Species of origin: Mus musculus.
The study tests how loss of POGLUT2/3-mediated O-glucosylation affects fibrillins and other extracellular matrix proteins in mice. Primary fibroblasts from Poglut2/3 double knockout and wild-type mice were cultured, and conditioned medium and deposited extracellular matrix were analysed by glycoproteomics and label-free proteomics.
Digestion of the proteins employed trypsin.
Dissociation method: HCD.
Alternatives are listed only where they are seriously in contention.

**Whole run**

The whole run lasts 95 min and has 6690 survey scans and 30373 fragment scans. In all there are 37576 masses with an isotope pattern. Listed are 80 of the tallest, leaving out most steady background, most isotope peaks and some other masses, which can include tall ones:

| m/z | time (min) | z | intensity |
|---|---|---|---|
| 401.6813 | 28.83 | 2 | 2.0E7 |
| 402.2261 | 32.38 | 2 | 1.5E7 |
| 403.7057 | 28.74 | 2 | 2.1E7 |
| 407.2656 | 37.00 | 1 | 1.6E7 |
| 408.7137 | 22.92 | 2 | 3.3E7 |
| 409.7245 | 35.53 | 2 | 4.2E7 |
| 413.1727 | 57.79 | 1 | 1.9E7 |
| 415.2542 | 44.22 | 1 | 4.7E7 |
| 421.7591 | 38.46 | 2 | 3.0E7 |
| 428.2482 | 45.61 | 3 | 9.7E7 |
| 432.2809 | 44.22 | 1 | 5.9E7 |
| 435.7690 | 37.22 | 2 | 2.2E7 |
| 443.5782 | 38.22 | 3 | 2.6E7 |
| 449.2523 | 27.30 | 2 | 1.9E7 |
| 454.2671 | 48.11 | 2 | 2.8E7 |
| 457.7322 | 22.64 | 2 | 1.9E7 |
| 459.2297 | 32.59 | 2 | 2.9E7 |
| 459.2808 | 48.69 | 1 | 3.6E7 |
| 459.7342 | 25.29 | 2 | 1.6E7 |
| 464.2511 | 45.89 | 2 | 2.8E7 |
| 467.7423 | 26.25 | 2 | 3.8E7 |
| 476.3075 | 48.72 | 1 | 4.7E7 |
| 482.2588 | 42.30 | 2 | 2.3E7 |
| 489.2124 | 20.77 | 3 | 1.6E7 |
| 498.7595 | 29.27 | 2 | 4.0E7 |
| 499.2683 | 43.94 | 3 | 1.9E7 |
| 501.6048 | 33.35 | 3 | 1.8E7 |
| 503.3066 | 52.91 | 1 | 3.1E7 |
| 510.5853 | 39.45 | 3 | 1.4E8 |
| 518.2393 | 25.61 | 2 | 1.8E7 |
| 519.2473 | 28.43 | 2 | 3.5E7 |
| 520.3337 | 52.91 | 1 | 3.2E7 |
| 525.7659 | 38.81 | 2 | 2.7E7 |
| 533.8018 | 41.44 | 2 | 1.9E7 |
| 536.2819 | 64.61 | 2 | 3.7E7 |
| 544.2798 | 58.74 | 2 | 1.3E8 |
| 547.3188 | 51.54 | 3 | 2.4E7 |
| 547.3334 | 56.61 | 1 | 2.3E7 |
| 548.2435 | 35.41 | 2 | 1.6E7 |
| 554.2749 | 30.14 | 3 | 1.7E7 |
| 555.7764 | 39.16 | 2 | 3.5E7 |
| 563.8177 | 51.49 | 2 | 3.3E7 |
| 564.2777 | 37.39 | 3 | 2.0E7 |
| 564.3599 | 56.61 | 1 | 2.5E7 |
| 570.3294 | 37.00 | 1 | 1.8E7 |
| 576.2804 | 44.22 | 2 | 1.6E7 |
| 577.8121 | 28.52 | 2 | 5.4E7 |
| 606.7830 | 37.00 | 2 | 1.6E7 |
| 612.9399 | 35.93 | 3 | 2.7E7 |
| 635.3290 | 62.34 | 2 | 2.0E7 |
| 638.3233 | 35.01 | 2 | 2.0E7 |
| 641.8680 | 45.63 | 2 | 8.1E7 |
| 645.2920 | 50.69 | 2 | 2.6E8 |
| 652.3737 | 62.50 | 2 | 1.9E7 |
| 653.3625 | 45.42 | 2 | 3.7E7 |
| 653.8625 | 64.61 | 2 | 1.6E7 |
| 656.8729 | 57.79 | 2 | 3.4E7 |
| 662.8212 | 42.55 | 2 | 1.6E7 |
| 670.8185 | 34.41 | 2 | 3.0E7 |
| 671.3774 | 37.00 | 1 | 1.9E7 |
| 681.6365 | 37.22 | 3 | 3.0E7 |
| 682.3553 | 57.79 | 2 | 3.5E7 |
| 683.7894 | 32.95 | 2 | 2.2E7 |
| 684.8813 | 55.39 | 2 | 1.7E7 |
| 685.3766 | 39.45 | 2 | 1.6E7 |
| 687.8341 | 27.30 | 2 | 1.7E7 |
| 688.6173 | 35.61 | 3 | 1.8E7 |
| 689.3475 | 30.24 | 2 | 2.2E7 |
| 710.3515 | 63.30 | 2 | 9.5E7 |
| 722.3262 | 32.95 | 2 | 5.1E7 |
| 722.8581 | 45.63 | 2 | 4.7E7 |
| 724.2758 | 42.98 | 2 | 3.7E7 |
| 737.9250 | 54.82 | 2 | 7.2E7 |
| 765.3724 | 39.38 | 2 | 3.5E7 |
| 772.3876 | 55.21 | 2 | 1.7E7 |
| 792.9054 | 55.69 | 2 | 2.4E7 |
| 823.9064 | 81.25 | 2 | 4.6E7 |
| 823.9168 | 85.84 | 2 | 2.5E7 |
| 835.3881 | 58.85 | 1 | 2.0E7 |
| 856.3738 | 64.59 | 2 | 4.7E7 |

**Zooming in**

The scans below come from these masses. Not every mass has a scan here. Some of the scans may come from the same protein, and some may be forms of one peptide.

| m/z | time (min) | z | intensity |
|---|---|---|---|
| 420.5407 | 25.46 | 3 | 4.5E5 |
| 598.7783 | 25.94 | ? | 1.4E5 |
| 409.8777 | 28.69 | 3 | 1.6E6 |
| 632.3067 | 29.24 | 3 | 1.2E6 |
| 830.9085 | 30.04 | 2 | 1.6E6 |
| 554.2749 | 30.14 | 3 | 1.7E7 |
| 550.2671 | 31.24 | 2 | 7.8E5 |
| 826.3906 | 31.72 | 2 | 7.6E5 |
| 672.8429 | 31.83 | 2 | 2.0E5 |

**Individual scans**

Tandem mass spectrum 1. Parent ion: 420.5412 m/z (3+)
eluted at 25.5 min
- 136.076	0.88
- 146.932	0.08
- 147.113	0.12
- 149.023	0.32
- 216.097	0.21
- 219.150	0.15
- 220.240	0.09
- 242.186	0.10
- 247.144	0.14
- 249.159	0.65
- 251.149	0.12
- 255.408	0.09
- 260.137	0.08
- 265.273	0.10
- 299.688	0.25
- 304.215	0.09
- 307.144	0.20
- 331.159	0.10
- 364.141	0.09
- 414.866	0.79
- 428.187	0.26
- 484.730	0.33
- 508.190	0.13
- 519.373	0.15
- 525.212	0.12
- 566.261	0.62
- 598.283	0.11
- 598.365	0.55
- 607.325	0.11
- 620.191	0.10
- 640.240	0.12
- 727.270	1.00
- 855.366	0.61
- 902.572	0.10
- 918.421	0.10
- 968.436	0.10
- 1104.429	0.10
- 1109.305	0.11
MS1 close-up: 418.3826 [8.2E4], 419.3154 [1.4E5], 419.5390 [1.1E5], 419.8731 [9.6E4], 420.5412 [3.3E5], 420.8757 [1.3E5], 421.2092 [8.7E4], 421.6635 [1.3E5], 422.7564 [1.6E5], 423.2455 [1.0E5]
Assignment: KYLKSDW[Dioxidation]C[Carbamidomethyl]K - 90%
Fragment matches:
727.270 → y5
136.076 → Y immonium
414.866 → prec-NH3^3+
566.261 → y8^2+
855.366 → y6
484.730 → y7^2+
428.187 → y6^2+
307.144 → y2
508.190 → y3-NH3
147.113 → y1
640.240 → y4
525.212 → y3
242.186 → int LK
331.159 → int KSD
364.141 → y5^2+

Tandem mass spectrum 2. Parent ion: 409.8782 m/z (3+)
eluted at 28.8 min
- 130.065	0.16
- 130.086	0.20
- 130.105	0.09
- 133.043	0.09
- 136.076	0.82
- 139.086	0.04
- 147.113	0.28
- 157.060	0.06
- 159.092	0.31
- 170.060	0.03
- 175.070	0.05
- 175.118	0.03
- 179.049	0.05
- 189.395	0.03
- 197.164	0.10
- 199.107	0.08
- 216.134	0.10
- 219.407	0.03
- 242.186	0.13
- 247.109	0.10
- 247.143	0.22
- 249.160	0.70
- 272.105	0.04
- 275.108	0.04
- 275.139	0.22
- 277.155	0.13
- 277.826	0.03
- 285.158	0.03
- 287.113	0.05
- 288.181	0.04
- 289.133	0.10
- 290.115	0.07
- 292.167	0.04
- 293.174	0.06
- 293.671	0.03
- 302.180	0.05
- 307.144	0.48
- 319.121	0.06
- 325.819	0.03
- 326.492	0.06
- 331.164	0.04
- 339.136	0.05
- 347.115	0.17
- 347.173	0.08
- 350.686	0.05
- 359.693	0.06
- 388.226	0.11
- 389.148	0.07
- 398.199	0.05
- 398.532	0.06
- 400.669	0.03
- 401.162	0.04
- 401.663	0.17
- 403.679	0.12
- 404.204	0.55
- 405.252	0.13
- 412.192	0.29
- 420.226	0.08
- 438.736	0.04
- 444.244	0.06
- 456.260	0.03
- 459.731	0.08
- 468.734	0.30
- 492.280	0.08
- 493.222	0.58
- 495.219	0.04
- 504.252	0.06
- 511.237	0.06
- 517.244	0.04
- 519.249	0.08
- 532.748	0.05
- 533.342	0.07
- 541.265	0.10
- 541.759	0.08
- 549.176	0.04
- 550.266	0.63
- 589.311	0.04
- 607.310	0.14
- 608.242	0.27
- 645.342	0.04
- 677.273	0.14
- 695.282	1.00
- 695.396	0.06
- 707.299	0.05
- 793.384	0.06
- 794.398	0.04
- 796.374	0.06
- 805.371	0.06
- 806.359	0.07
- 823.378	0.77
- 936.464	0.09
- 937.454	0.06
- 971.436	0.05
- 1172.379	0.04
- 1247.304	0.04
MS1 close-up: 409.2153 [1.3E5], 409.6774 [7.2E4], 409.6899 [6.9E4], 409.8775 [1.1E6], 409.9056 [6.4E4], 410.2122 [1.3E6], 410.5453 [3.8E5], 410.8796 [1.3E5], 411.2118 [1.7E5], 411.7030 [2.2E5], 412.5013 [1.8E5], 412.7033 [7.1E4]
Against scan 1, this peptide measures about 31.99 Da lighter. The peaks in common include that scan's y1 and y2. Shifted by that mass, divided by the ion's charge: scan 1's y3 to 493.222, y5 to 695.282, y6 to 823.378, y6^2+ to 412.192, y7^2+ to 468.734.
Assignment: KYLKSDWC[Carbamidomethyl]K - 99%
Fragment matches:
695.282 → y5
136.076 → Y immonium
823.378 → y6
249.160 → int YL-CO
550.266 → y8^2+
493.222 → y3
404.204 → prec-NH3^3+
307.144 → y2
159.092 → W immonium
468.734 → y7^2+
412.192 → y6^2+
147.113 → y1
275.139 → b2-NH3
130.086 → y1-NH3
347.115 → int WC[Carbamidomethyl]
677.273 → y5-H2O
242.186 → int LK
277.155 → int YL
405.252 → b3
403.679 → y6-NH3^2+
388.226 → b3-NH3
216.134 → int KS
289.133 → y2-H2O
541.265 → b8^2+
936.464 → y7
133.043 → C(cam) immonium
459.731 → y7-H2O^2+
492.280 → int YLKS
290.115 → y2-NH3
533.342 → b4
389.148 → int SDW
359.693 → b6-NH3^2+
805.371 → y6-H2O
444.244 → int LKSD
319.121 → int WC[Carbamidomethyl]-CO
532.748 → b8-NH3^2+
339.136 → y5-H2O^2+
302.180 → b5-NH3^2+
331.164 → int KSD
517.244 → int KSDW
292.167 → b2
549.176 → int SDWC[Carbamidomethyl]

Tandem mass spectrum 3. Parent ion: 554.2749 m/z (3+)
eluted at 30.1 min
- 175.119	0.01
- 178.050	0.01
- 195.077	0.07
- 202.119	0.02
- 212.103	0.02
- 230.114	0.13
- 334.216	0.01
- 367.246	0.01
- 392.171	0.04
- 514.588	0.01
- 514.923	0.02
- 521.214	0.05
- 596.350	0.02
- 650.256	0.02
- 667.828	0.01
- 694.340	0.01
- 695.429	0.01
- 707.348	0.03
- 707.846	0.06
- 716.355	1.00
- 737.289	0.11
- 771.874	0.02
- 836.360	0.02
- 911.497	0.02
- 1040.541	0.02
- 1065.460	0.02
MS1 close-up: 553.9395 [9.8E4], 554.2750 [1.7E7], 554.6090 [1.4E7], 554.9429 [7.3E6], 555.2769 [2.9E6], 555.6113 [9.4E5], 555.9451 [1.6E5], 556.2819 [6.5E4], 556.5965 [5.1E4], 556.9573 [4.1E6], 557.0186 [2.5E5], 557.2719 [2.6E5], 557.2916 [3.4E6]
Assignment: TQPLRQTVSEEGC[Carbamidomethyl]R - 99%
Fragment matches:
716.355 → y12^2+
230.114 → b2
737.289 → y6
707.846 → y12-NH3^2+
521.214 → y4
392.171 → y3
707.348 → y12-H2O^2+
212.103 → b2-H2O
596.350 → b5
771.874 → y13-NH3^2+
650.256 → y5
836.360 → y7
1065.460 → y9
202.119 → a2
175.119 → y1
667.828 → y11^2+
367.246 → int PLR

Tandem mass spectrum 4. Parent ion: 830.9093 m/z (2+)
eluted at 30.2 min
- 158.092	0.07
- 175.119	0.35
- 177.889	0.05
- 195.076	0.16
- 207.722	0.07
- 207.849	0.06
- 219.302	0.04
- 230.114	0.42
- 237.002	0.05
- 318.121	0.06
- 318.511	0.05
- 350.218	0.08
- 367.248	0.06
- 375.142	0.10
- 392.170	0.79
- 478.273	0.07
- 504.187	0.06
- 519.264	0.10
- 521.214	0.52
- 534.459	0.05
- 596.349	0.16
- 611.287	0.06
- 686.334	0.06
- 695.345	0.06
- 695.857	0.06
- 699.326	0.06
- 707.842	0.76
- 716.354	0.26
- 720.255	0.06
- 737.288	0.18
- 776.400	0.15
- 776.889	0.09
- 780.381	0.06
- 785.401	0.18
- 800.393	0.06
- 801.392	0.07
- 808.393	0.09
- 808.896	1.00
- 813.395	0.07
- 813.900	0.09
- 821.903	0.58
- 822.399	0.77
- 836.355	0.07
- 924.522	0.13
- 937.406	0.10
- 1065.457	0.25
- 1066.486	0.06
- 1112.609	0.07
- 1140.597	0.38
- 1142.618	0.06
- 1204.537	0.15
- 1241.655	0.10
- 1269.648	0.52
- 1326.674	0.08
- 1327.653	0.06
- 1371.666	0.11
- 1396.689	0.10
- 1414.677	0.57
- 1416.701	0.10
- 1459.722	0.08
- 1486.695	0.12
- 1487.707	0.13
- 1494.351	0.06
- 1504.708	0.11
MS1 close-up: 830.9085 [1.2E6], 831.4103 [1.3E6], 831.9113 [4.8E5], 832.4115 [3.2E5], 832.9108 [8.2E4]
Same neutral mass as scan 3, at another charge and at about the same time. The peaks in common include scan 3's b5, y1, y3, y4, y6, y7, y9 and y12^2+.
Assignment: TQPLRQTVSEEGC[Carbamidomethyl]R - 99%
Fragment matches:
392.170 → y3
822.399 → prec-NH3^2+
707.842 → y12-NH3^2+
821.903 → prec-H2O^2+
1414.677 → y12-NH3
1269.648 → b11
521.214 → y4
230.114 → b2
1140.597 → b10
175.119 → y1
716.354 → y12^2+
1065.457 → y9
737.288 → y6
596.349 → b5
1204.537 → y10-NH3
1487.707 → b13 iso1
924.522 → b8
1486.695 → b13
1241.655 → a11
375.142 → y3-NH3
937.406 → y8
1326.674 → b12
1112.609 → a10
158.092 → y1-NH3
836.355 → y7
611.287 → y10^2+
720.255 → y6-NH3
780.381 → y13^2+
504.187 → y4-NH3
367.248 → int PLR
318.121 → y2-NH3

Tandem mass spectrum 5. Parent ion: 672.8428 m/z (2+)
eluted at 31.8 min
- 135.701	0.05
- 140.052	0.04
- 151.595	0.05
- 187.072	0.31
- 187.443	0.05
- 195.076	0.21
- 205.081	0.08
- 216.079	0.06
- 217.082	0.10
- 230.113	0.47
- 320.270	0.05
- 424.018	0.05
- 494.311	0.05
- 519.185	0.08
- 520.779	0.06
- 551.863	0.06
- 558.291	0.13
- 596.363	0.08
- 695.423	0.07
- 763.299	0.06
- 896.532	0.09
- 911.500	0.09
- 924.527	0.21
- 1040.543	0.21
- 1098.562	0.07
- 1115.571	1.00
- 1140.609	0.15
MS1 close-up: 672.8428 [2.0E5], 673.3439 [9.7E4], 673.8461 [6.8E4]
Relative to scan 3, this peptide measures about 316.13 Da lighter. Recurring here: that scan's b2 and b5. Moved by the same mass, divided by the ion's charge: scan 3's y4 to 205.081 (y2 here), y12^2+ to 558.291 (y10^2+ here).
Assignment: TQPLRQTVSEEG - 80%
Fragment matches:
1115.571 → y10
230.113 → b2
187.072 → y2-H2O
924.527 → b8
1140.609 → b10
558.291 → y10^2+
217.082 → int SE
896.532 → a8
205.081 → y2
596.363 → b5
695.423 → int PLRQTV
1098.562 → y10-NH3

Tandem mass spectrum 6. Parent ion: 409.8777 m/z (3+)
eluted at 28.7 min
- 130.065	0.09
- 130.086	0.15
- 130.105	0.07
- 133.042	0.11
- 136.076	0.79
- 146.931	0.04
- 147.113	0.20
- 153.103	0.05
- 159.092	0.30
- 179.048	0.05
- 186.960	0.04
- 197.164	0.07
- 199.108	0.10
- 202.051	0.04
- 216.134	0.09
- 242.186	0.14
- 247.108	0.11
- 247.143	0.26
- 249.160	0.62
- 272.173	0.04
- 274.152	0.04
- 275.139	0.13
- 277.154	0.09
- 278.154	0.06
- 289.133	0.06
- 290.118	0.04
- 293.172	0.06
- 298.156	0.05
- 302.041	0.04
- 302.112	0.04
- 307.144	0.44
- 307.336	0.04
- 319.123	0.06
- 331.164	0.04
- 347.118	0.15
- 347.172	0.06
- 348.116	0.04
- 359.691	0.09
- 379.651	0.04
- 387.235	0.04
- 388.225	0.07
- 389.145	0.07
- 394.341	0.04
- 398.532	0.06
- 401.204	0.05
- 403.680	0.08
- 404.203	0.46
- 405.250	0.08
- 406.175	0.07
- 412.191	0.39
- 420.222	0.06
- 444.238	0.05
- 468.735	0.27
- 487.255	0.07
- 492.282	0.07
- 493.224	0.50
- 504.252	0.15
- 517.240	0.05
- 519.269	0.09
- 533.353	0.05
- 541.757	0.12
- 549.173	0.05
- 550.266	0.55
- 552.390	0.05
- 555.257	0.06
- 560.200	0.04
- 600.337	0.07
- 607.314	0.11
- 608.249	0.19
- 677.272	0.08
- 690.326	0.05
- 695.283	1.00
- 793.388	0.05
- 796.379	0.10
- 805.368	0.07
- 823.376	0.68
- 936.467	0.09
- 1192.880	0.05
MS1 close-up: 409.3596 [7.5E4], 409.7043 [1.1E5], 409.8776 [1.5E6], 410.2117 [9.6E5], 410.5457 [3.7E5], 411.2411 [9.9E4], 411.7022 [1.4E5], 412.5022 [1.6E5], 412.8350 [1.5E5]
The same precursor as scan 2 and at about the same time. Shared peaks include scan 2's y2, y3, y5, y6, y6^2+, y7, y7^2+ and y8^2+.
Assignment: KYLKSDWC[Carbamidomethyl]K - 99%
Fragment matches:
695.283 → y5
136.076 → Y immonium
823.376 → y6
249.160 → int YL-CO
550.266 → y8^2+
493.224 → y3
404.203 → prec-NH3^3+
307.144 → y2
412.191 → y6^2+
159.092 → W immonium
468.735 → y7^2+
147.113 → y1
608.249 → y4
347.118 → int WC[Carbamidomethyl]
130.086 → y1-NH3
242.186 → int LK
275.139 → b2-NH3
541.757 → y8-NH3^2+
133.042 → C(cam) immonium
359.691 → b6-NH3^2+
936.467 → y7
216.134 → int KS
277.154 → int YL
403.680 → y6-NH3^2+
677.272 → y5-H2O
405.250 → b3
389.145 → int SDW
805.368 → y6-H2O
388.225 → b3-NH3
492.282 → int YLKS
289.133 → y2-H2O
319.123 → int WC[Carbamidomethyl]-CO
517.240 → int KSDW
549.173 → int SDWC[Carbamidomethyl]
331.164 → int KSD
387.235 → b3-H2O
290.118 → y2-NH3
302.112 → int DW
274.152 → b2-H2O

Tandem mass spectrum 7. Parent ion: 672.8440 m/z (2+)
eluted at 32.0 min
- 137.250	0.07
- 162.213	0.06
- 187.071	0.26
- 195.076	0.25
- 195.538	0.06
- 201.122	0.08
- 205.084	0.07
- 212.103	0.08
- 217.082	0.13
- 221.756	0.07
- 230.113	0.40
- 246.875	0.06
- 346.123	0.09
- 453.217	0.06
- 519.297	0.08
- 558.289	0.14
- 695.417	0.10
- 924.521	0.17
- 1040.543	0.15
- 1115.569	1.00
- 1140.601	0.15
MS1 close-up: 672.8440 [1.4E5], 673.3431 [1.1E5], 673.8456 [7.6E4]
Compared with scan 3, this peptide measures about 316.13 Da lighter. Recurring here: scan 3's b2. Moved by the same mass, divided by the ion's charge: scan 3's y4 to 205.084 (y2 here), y12^2+ to 558.289 (y10^2+ here).
Assignment: TQPLRQTVSEEG - 85%
Fragment matches:
1115.569 → y10
230.113 → b2
187.071 → y2-H2O
924.521 → b8
1140.601 → b10
558.289 → y10^2+
217.082 → int SE
695.417 → int PLRQTV
346.123 → int SEE
212.103 → b2-H2O
201.122 → int TV
205.084 → y2
453.217 → y8^2+

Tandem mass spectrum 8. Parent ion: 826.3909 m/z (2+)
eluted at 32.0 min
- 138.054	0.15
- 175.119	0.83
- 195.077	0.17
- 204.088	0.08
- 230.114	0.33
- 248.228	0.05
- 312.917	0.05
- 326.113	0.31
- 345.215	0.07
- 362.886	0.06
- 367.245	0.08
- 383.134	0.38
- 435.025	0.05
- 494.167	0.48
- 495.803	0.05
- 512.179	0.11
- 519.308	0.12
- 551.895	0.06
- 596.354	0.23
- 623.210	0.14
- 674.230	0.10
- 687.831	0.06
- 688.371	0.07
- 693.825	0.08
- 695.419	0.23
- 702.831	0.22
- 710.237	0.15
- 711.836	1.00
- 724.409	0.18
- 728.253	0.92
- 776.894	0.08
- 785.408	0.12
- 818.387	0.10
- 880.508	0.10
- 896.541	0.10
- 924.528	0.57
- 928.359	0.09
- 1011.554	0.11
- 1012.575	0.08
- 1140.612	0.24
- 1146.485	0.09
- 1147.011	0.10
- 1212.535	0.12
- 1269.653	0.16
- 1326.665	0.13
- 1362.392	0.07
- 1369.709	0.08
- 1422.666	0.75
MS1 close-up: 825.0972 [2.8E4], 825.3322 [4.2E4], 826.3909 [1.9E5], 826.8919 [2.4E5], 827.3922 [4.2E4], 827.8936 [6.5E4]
Compared with scan 3, this peptide measures about 9.04 Da lighter. The peaks in common include scan 3's b2, b5 and y1. Shifted by that mass, divided by the ion's charge: that scan's y3 to 383.134, y4 to 512.179, y6 to 728.253, y12^2+ to 711.836.
Assignment: TQPLRQTVSEEGC[Trioxidation]R - 90%
Fragment matches:
711.836 → y12^2+
728.253 → y6
175.119 → y1
1422.666 → y12
924.528 → b8
494.167 → y4-H2O
383.134 → y3
230.114 → b2
326.113 → y2
1140.612 → b10
596.354 → b5
695.419 → int PLRQTV
702.831 → y12-H2O^2+
724.409 → b6
1269.653 → b11
710.237 → y6-H2O
623.210 → y5-H2O
1326.665 → b12
1212.535 → y10
512.179 → y4
1011.554 → b9
928.359 → y8
367.245 → int PLR

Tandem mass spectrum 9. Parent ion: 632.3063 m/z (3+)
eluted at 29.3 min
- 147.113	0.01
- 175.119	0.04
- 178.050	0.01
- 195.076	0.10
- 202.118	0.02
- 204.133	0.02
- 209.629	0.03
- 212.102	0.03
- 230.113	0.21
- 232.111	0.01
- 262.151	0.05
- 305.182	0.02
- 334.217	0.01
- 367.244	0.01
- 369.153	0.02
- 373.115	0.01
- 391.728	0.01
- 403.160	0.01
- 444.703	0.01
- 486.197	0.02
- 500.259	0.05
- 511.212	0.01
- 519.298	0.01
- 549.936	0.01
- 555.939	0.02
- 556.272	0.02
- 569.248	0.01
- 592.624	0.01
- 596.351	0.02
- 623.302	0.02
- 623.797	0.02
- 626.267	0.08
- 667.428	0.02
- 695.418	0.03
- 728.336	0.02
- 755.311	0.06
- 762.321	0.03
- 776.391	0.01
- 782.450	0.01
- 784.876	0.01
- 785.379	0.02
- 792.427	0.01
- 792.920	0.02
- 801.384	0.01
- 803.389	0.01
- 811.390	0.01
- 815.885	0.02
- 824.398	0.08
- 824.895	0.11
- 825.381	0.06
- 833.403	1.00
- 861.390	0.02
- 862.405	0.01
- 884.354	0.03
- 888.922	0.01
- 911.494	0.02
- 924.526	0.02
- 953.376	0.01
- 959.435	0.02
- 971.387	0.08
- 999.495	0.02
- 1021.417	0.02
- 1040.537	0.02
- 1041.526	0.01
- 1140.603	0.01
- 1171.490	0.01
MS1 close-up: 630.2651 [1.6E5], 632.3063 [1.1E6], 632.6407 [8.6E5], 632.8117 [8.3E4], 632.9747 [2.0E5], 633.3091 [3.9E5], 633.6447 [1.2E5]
Relative to scan 8, the neutral mass is about 243.13 Da heavier. Recurring here: that scan's b2, b5, b8, b10 and y1. Shifted by that mass: scan 8's y2 to 569.248 (y4 here), y3 to 626.267 (y5 here), y4 to 755.311 (y6 here), y6 to 971.387 (y8 here), y8 to 1171.490 (y10 here).
Assignment: TQPLRQTVSEEGC[Trioxidation]RSR - 90%
Fragment matches:
833.403 → y14^2+
230.113 → b2
824.895 → y14-NH3^2+
971.387 → y8
626.267 → y5
824.398 → y14-H2O^2+
755.311 → y6
262.151 → y2
175.119 → y1
212.102 → b2-H2O
695.418 → int PLRQTV
209.629 → y3^2+
884.354 → y7
202.118 → a2
596.351 → b5
556.272 → y14^3+ iso1
924.526 → b8
555.939 → y14^3+
785.379 → y13^2+ iso1
728.336 → y12^2+
486.197 → y8^2+
369.153 → y6-H2O^2+
953.376 → y8-H2O
784.876 → y13^2+
367.244 → int PLR
1140.603 → b10
888.922 → y15-NH3^2+
569.248 → y4
1171.490 → y10

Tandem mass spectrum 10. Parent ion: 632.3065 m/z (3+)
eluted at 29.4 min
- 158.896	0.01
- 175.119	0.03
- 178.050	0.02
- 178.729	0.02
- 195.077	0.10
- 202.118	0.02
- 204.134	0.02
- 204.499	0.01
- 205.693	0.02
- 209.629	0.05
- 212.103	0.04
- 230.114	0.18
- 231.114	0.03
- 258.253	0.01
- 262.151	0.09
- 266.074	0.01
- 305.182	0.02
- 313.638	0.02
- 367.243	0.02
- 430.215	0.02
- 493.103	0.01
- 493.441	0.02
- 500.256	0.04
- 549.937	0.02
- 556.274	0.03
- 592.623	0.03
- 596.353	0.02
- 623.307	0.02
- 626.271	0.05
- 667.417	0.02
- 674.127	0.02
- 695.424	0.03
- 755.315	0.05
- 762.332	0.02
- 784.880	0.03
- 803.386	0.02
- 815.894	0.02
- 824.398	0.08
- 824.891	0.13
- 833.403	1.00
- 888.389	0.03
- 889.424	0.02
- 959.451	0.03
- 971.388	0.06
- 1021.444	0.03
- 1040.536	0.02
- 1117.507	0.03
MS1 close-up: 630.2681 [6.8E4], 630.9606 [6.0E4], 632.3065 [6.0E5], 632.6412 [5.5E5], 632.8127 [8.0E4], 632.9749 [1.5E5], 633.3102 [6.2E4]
The same precursor as scan 9 and at about the same time. The peaks in common include that scan's y1, y2, y3^2+, y5, y6, y8, y13^2+ and y14^2+.
Assignment: TQPLRQTVSEEGC[Trioxidation]RSR - 85%
Fragment matches:
833.403 → y14^2+
230.114 → b2
824.891 → y14-NH3^2+
262.151 → y2
824.398 → y14-H2O^2+
971.388 → y8
626.271 → y5
209.629 → y3^2+
755.315 → y6
212.103 → b2-H2O
175.119 → y1
695.424 → int PLRQTV
231.114 → b2 iso1
784.880 → y13^2+
596.353 → b5
202.118 → a2
367.243 → int PLR
313.638 → y5^2+

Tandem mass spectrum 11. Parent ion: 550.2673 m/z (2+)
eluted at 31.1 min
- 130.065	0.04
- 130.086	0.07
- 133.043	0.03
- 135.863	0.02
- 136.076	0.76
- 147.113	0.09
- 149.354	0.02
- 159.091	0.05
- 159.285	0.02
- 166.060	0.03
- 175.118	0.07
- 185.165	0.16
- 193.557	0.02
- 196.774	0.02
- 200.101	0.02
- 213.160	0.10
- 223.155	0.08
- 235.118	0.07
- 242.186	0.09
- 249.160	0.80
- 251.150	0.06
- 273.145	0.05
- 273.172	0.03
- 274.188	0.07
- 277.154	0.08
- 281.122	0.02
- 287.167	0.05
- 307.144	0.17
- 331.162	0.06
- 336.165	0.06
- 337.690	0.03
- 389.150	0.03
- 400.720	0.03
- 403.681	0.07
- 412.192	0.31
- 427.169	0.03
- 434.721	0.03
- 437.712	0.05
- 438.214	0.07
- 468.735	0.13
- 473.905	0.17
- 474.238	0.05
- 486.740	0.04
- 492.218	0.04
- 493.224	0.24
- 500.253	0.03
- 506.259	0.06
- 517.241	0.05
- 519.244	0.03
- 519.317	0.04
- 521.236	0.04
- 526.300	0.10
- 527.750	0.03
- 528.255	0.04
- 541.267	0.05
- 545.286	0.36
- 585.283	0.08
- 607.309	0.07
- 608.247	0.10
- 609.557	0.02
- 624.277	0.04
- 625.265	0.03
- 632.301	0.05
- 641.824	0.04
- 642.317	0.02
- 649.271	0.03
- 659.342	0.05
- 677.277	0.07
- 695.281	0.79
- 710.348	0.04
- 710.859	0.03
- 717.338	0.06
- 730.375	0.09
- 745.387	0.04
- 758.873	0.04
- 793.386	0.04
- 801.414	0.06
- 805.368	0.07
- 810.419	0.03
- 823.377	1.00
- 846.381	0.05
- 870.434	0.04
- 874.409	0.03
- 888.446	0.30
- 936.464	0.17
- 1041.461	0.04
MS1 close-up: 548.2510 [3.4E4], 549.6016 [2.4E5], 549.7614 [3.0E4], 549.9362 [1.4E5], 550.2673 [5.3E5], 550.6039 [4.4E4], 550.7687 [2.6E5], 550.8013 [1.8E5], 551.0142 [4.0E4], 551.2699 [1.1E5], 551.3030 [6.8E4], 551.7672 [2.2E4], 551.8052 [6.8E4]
Compared with scan 6, this peptide measures about 128.09 Da lighter. The peaks in common include that scan's y2, y3, y4, y5, y6, y6^2+, y7 and y7^2+. Moved by the same mass: scan 6's b3 to 277.154 (b2 here).
Assignment: YLKSDWC[Carbamidomethyl]K - 99%
Fragment matches:
823.377 → y6
249.160 → a2
695.281 → y5
136.076 → Y immonium
412.192 → y6^2+
493.224 → y3
936.464 → y7
307.144 → y2
468.735 → y7^2+
608.247 → y4
147.113 → y1
242.186 → int LK
277.154 → b2
805.368 → y6-H2O
607.309 → b5
677.277 → y5-H2O
403.681 → y6-NH3^2+
130.086 → y1-NH3
331.162 → int KSD
159.091 → W immonium
541.267 → prec-H2O^2+
517.241 → int KSDW
793.386 → b6
133.043 → C(cam) immonium
Apparently also in the isolation window: MPHIKGHEGDPC[Carbamidomethyl]LR, 3+, precursor 549.60. Ions: y1 175.118, y4 545.286, y6 717.338, b7 801.414, y7 846.381

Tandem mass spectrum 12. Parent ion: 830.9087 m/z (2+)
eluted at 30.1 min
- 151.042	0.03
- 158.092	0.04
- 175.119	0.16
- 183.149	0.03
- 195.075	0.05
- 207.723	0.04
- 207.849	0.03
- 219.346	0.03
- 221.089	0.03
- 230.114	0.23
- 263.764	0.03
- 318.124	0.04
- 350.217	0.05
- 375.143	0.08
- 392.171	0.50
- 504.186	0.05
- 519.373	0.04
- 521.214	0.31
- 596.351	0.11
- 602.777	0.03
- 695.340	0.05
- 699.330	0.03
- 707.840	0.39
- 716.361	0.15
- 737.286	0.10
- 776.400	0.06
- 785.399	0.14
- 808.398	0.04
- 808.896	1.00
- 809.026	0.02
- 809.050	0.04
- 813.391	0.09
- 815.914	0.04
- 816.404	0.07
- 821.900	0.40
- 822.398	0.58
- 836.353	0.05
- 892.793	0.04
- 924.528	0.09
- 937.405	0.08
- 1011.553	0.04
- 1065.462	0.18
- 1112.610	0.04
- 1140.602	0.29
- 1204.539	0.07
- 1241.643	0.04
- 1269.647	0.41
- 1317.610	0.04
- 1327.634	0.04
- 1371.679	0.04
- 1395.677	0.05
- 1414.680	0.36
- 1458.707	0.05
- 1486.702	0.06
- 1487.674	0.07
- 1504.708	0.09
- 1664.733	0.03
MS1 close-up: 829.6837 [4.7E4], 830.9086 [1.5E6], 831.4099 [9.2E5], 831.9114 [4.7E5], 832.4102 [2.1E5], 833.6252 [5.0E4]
The same neutral mass as scan 3, in a different charge state and at about the same time. The peaks in common include scan 3's b5, y1, y3, y4, y6, y7, y9 and y12^2+.
Assignment: TQPLRQTVSEEGC[Carbamidomethyl]R - 99%
Fragment matches:
822.398 → prec-NH3^2+
392.171 → y3
1269.647 → b11
821.900 → prec-H2O^2+
707.840 → y12-NH3^2+
1414.680 → y12-NH3
521.214 → y4
1140.602 → b10
230.114 → b2
1065.462 → y9
175.119 → y1
716.361 → y12^2+
596.351 → b5
737.286 → y6
924.528 → b8
937.405 → y8
375.143 → y3-NH3
1204.539 → y10-NH3
1486.702 → b13
836.353 → y7
504.186 → y4-NH3
1458.707 → a13
1011.553 → b9
1112.610 → a10
1241.643 → a11
1317.610 → y11-NH3
318.124 → y2-NH3
158.092 → y1-NH3
602.777 → y10-NH3^2+

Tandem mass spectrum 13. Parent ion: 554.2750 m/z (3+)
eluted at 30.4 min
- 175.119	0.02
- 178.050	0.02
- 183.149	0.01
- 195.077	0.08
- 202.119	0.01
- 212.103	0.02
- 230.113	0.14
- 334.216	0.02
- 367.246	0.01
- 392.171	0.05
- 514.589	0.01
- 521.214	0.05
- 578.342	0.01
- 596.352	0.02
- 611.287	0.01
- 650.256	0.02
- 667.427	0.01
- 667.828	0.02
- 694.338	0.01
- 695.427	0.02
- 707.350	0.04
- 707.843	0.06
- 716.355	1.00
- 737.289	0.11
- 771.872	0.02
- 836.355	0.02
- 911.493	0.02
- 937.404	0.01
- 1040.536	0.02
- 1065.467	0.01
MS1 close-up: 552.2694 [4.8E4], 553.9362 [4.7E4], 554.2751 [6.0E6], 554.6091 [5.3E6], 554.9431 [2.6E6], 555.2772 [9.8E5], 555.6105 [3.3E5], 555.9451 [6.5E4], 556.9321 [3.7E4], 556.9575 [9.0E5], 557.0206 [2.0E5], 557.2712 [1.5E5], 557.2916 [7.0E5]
Same precursor as scan 3 and at about the same time. Recurring here: scan 3's y3, y4, y5, y6, y7, y9, y11^2+ and y12^2+.
Assignment: TQPLRQTVSEEGC[Carbamidomethyl]R - 99%
Fragment matches:
716.355 → y12^2+
230.113 → b2
737.289 → y6
707.843 → y12-NH3^2+
521.214 → y4
392.171 → y3
707.350 → y12-H2O^2+
212.103 → b2-H2O
596.352 → b5
650.256 → y5
175.119 → y1
771.872 → y13-NH3^2+
667.828 → y11^2+
836.355 → y7
202.119 → a2
1065.467 → y9
367.246 → int PLR
611.287 → y10^2+
578.342 → b5-H2O
937.404 → y8

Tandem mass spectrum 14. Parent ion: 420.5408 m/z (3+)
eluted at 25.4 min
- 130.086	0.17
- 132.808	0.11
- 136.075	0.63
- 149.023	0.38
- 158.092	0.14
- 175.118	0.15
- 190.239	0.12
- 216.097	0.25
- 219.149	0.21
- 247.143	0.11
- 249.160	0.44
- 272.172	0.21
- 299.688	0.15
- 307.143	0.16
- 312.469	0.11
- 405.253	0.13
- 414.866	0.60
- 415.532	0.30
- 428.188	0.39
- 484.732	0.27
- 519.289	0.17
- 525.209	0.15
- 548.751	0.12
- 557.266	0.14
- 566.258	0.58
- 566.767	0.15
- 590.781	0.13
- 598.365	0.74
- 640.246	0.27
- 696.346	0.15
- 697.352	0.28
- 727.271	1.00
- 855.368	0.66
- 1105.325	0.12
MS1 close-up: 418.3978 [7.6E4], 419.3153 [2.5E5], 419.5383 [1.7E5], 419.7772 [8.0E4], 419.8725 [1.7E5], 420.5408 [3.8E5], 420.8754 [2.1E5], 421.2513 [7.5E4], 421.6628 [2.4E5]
Same precursor as scan 1 and at about the same time. Shared peaks include that scan's y2, y3, y4, y5, y6, y6^2+, y7^2+ and y8^2+.
Assignment: KYLKSDW[Dioxidation]C[Carbamidomethyl]K - 90%
Fragment matches:
727.271 → y5
855.368 → y6
136.075 → Y immonium
414.866 → prec-NH3^3+
566.258 → y8^2+
428.188 → y6^2+
484.732 → y7^2+
640.246 → y4
130.086 → y1-NH3
307.143 → y2
525.209 → y3
557.266 → b8^2+
405.253 → b3
548.751 → b8-NH3^2+

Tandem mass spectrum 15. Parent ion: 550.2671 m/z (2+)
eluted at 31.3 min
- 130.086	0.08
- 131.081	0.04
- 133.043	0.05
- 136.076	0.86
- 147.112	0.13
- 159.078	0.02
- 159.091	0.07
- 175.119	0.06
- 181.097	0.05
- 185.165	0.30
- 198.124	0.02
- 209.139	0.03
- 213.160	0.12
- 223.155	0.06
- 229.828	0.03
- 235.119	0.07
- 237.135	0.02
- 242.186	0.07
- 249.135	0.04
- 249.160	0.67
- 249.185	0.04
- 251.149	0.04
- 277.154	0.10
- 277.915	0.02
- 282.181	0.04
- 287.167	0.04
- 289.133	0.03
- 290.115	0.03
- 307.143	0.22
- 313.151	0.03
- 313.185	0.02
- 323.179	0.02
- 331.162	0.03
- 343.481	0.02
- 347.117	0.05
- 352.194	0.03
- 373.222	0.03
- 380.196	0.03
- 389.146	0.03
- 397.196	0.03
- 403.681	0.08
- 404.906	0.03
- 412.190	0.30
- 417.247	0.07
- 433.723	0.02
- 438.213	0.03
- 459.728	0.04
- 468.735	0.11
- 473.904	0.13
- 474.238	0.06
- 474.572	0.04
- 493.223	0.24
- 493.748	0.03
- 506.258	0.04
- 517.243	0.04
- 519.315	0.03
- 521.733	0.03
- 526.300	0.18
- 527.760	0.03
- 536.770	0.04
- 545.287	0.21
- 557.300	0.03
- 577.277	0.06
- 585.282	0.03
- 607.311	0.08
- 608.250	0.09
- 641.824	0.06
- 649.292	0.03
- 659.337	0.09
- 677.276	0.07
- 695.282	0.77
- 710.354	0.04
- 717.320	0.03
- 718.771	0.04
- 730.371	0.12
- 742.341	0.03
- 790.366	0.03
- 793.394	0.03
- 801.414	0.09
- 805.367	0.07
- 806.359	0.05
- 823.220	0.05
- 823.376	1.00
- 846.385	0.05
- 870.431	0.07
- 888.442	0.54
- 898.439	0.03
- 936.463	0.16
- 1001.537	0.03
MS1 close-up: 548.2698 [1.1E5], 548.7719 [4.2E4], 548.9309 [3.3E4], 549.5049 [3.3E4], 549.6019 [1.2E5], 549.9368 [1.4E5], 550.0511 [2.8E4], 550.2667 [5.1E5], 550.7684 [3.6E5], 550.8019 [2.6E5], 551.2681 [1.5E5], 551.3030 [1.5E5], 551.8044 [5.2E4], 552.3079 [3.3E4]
Same precursor as scan 11 and at about the same time. Recurring here: that scan's y2, y3, y4, y5, y6, y6^2+, y7 and y7^2+.
Assignment: YLKSDWC[Carbamidomethyl]K - 99%
Fragment matches:
823.376 → y6
136.076 → Y immonium
695.282 → y5
249.160 → a2
412.190 → y6^2+
493.223 → y3
307.143 → y2
936.463 → y7
147.112 → y1
468.735 → y7^2+
277.154 → b2
608.250 → y4
130.086 → y1-NH3
403.681 → y6-NH3^2+
607.311 → b5
159.091 → W immonium
805.367 → y6-H2O
242.186 → int LK
677.276 → y5-H2O
806.359 → y6-NH3
133.043 → C(cam) immonium
347.117 → int WC[Carbamidomethyl]
459.728 → y7-H2O^2+
517.243 → int KSDW
289.133 → y2-H2O
389.146 → int SDW
331.162 → int KSD
290.115 → y2-NH3
793.394 → b6
313.151 → int KSD-H2O
397.196 → b6^2+

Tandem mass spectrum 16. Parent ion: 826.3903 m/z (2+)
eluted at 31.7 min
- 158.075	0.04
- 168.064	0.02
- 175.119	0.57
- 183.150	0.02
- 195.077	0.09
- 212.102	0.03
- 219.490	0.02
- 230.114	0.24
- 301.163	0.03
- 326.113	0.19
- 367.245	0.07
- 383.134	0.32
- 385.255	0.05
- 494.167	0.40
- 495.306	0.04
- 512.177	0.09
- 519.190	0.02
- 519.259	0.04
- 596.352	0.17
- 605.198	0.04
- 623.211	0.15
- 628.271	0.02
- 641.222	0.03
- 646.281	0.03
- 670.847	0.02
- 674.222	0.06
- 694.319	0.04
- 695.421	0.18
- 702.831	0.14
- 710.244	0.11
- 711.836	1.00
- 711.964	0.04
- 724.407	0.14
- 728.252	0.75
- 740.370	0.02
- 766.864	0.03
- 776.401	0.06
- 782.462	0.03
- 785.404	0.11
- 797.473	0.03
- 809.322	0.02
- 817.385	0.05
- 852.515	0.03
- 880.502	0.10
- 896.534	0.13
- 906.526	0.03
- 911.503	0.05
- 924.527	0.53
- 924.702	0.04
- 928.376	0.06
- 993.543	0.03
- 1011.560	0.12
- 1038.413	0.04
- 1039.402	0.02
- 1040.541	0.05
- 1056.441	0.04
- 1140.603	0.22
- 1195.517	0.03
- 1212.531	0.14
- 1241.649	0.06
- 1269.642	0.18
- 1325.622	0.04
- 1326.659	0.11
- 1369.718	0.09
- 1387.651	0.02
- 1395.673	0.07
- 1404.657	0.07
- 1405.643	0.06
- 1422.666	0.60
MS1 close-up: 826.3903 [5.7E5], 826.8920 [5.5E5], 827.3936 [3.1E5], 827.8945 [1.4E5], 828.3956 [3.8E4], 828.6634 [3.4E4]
The same precursor as scan 8 and at about the same time. The peaks in common include scan 8's y2, y3, y4, y6, y8, y10, y12 and y12^2+.
Assignment: TQPLRQTVSEEGC[Trioxidation]R - 90%
Fragment matches:
711.836 → y12^2+
728.252 → y6
1422.666 → y12
175.119 → y1
924.527 → b8
494.167 → y4-H2O
383.134 → y3
230.114 → b2
1140.603 → b10
326.113 → y2
695.421 → int PLRQTV
1269.642 → b11
596.352 → b5
623.211 → y5-H2O
1212.531 → y10
724.407 → b6
702.831 → y12-H2O^2+
896.534 → a8
1011.560 → b9
1326.659 → b12
710.244 → y6-H2O
512.177 → y4
1404.657 → y12-H2O
367.245 → int PLR
928.376 → y8
1405.643 → y12-NH3
1241.649 → a11
817.385 → prec-H2O^2+
1038.413 → y9-H2O
1325.622 → y11
495.306 → int QPLR
641.222 → y5
212.102 → b2-H2O
993.543 → b9-H2O
766.864 → y13-H2O^2+
1039.402 → y9-NH3

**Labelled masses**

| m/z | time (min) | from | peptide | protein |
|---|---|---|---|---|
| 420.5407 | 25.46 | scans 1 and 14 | KYLKSDW[Dioxidation]C[Carbamidomethyl]K | Grem2 |
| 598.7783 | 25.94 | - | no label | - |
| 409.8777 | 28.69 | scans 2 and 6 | KYLKSDWC[Carbamidomethyl]K | Grem2 |
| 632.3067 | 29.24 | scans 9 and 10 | TQPLRQTVSEEGC[Trioxidation]RSR | Grem2 |
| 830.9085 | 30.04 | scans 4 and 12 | TQPLRQTVSEEGC[Carbamidomethyl]R | Grem2 |
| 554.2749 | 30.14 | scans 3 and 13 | TQPLRQTVSEEGC[Carbamidomethyl]R | Grem2 |
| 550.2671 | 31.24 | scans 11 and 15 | YLKSDWC[Carbamidomethyl]K | Grem2 |
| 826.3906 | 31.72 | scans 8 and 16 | TQPLRQTVSEEGC[Trioxidation]R | Grem2 |
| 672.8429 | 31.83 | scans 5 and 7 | TQPLRQTVSEEG | Grem2 |

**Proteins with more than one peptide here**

- Scans 1, 2, 3, 4, 6, 7, 8, 9, 10, 11, 12, 13, 14, 15 and 16: 5 peptides of Gremlin-2 (Grem2, O88273). These scans cover residues 66-90 of its 168 residues. Scan 5 may belong here too.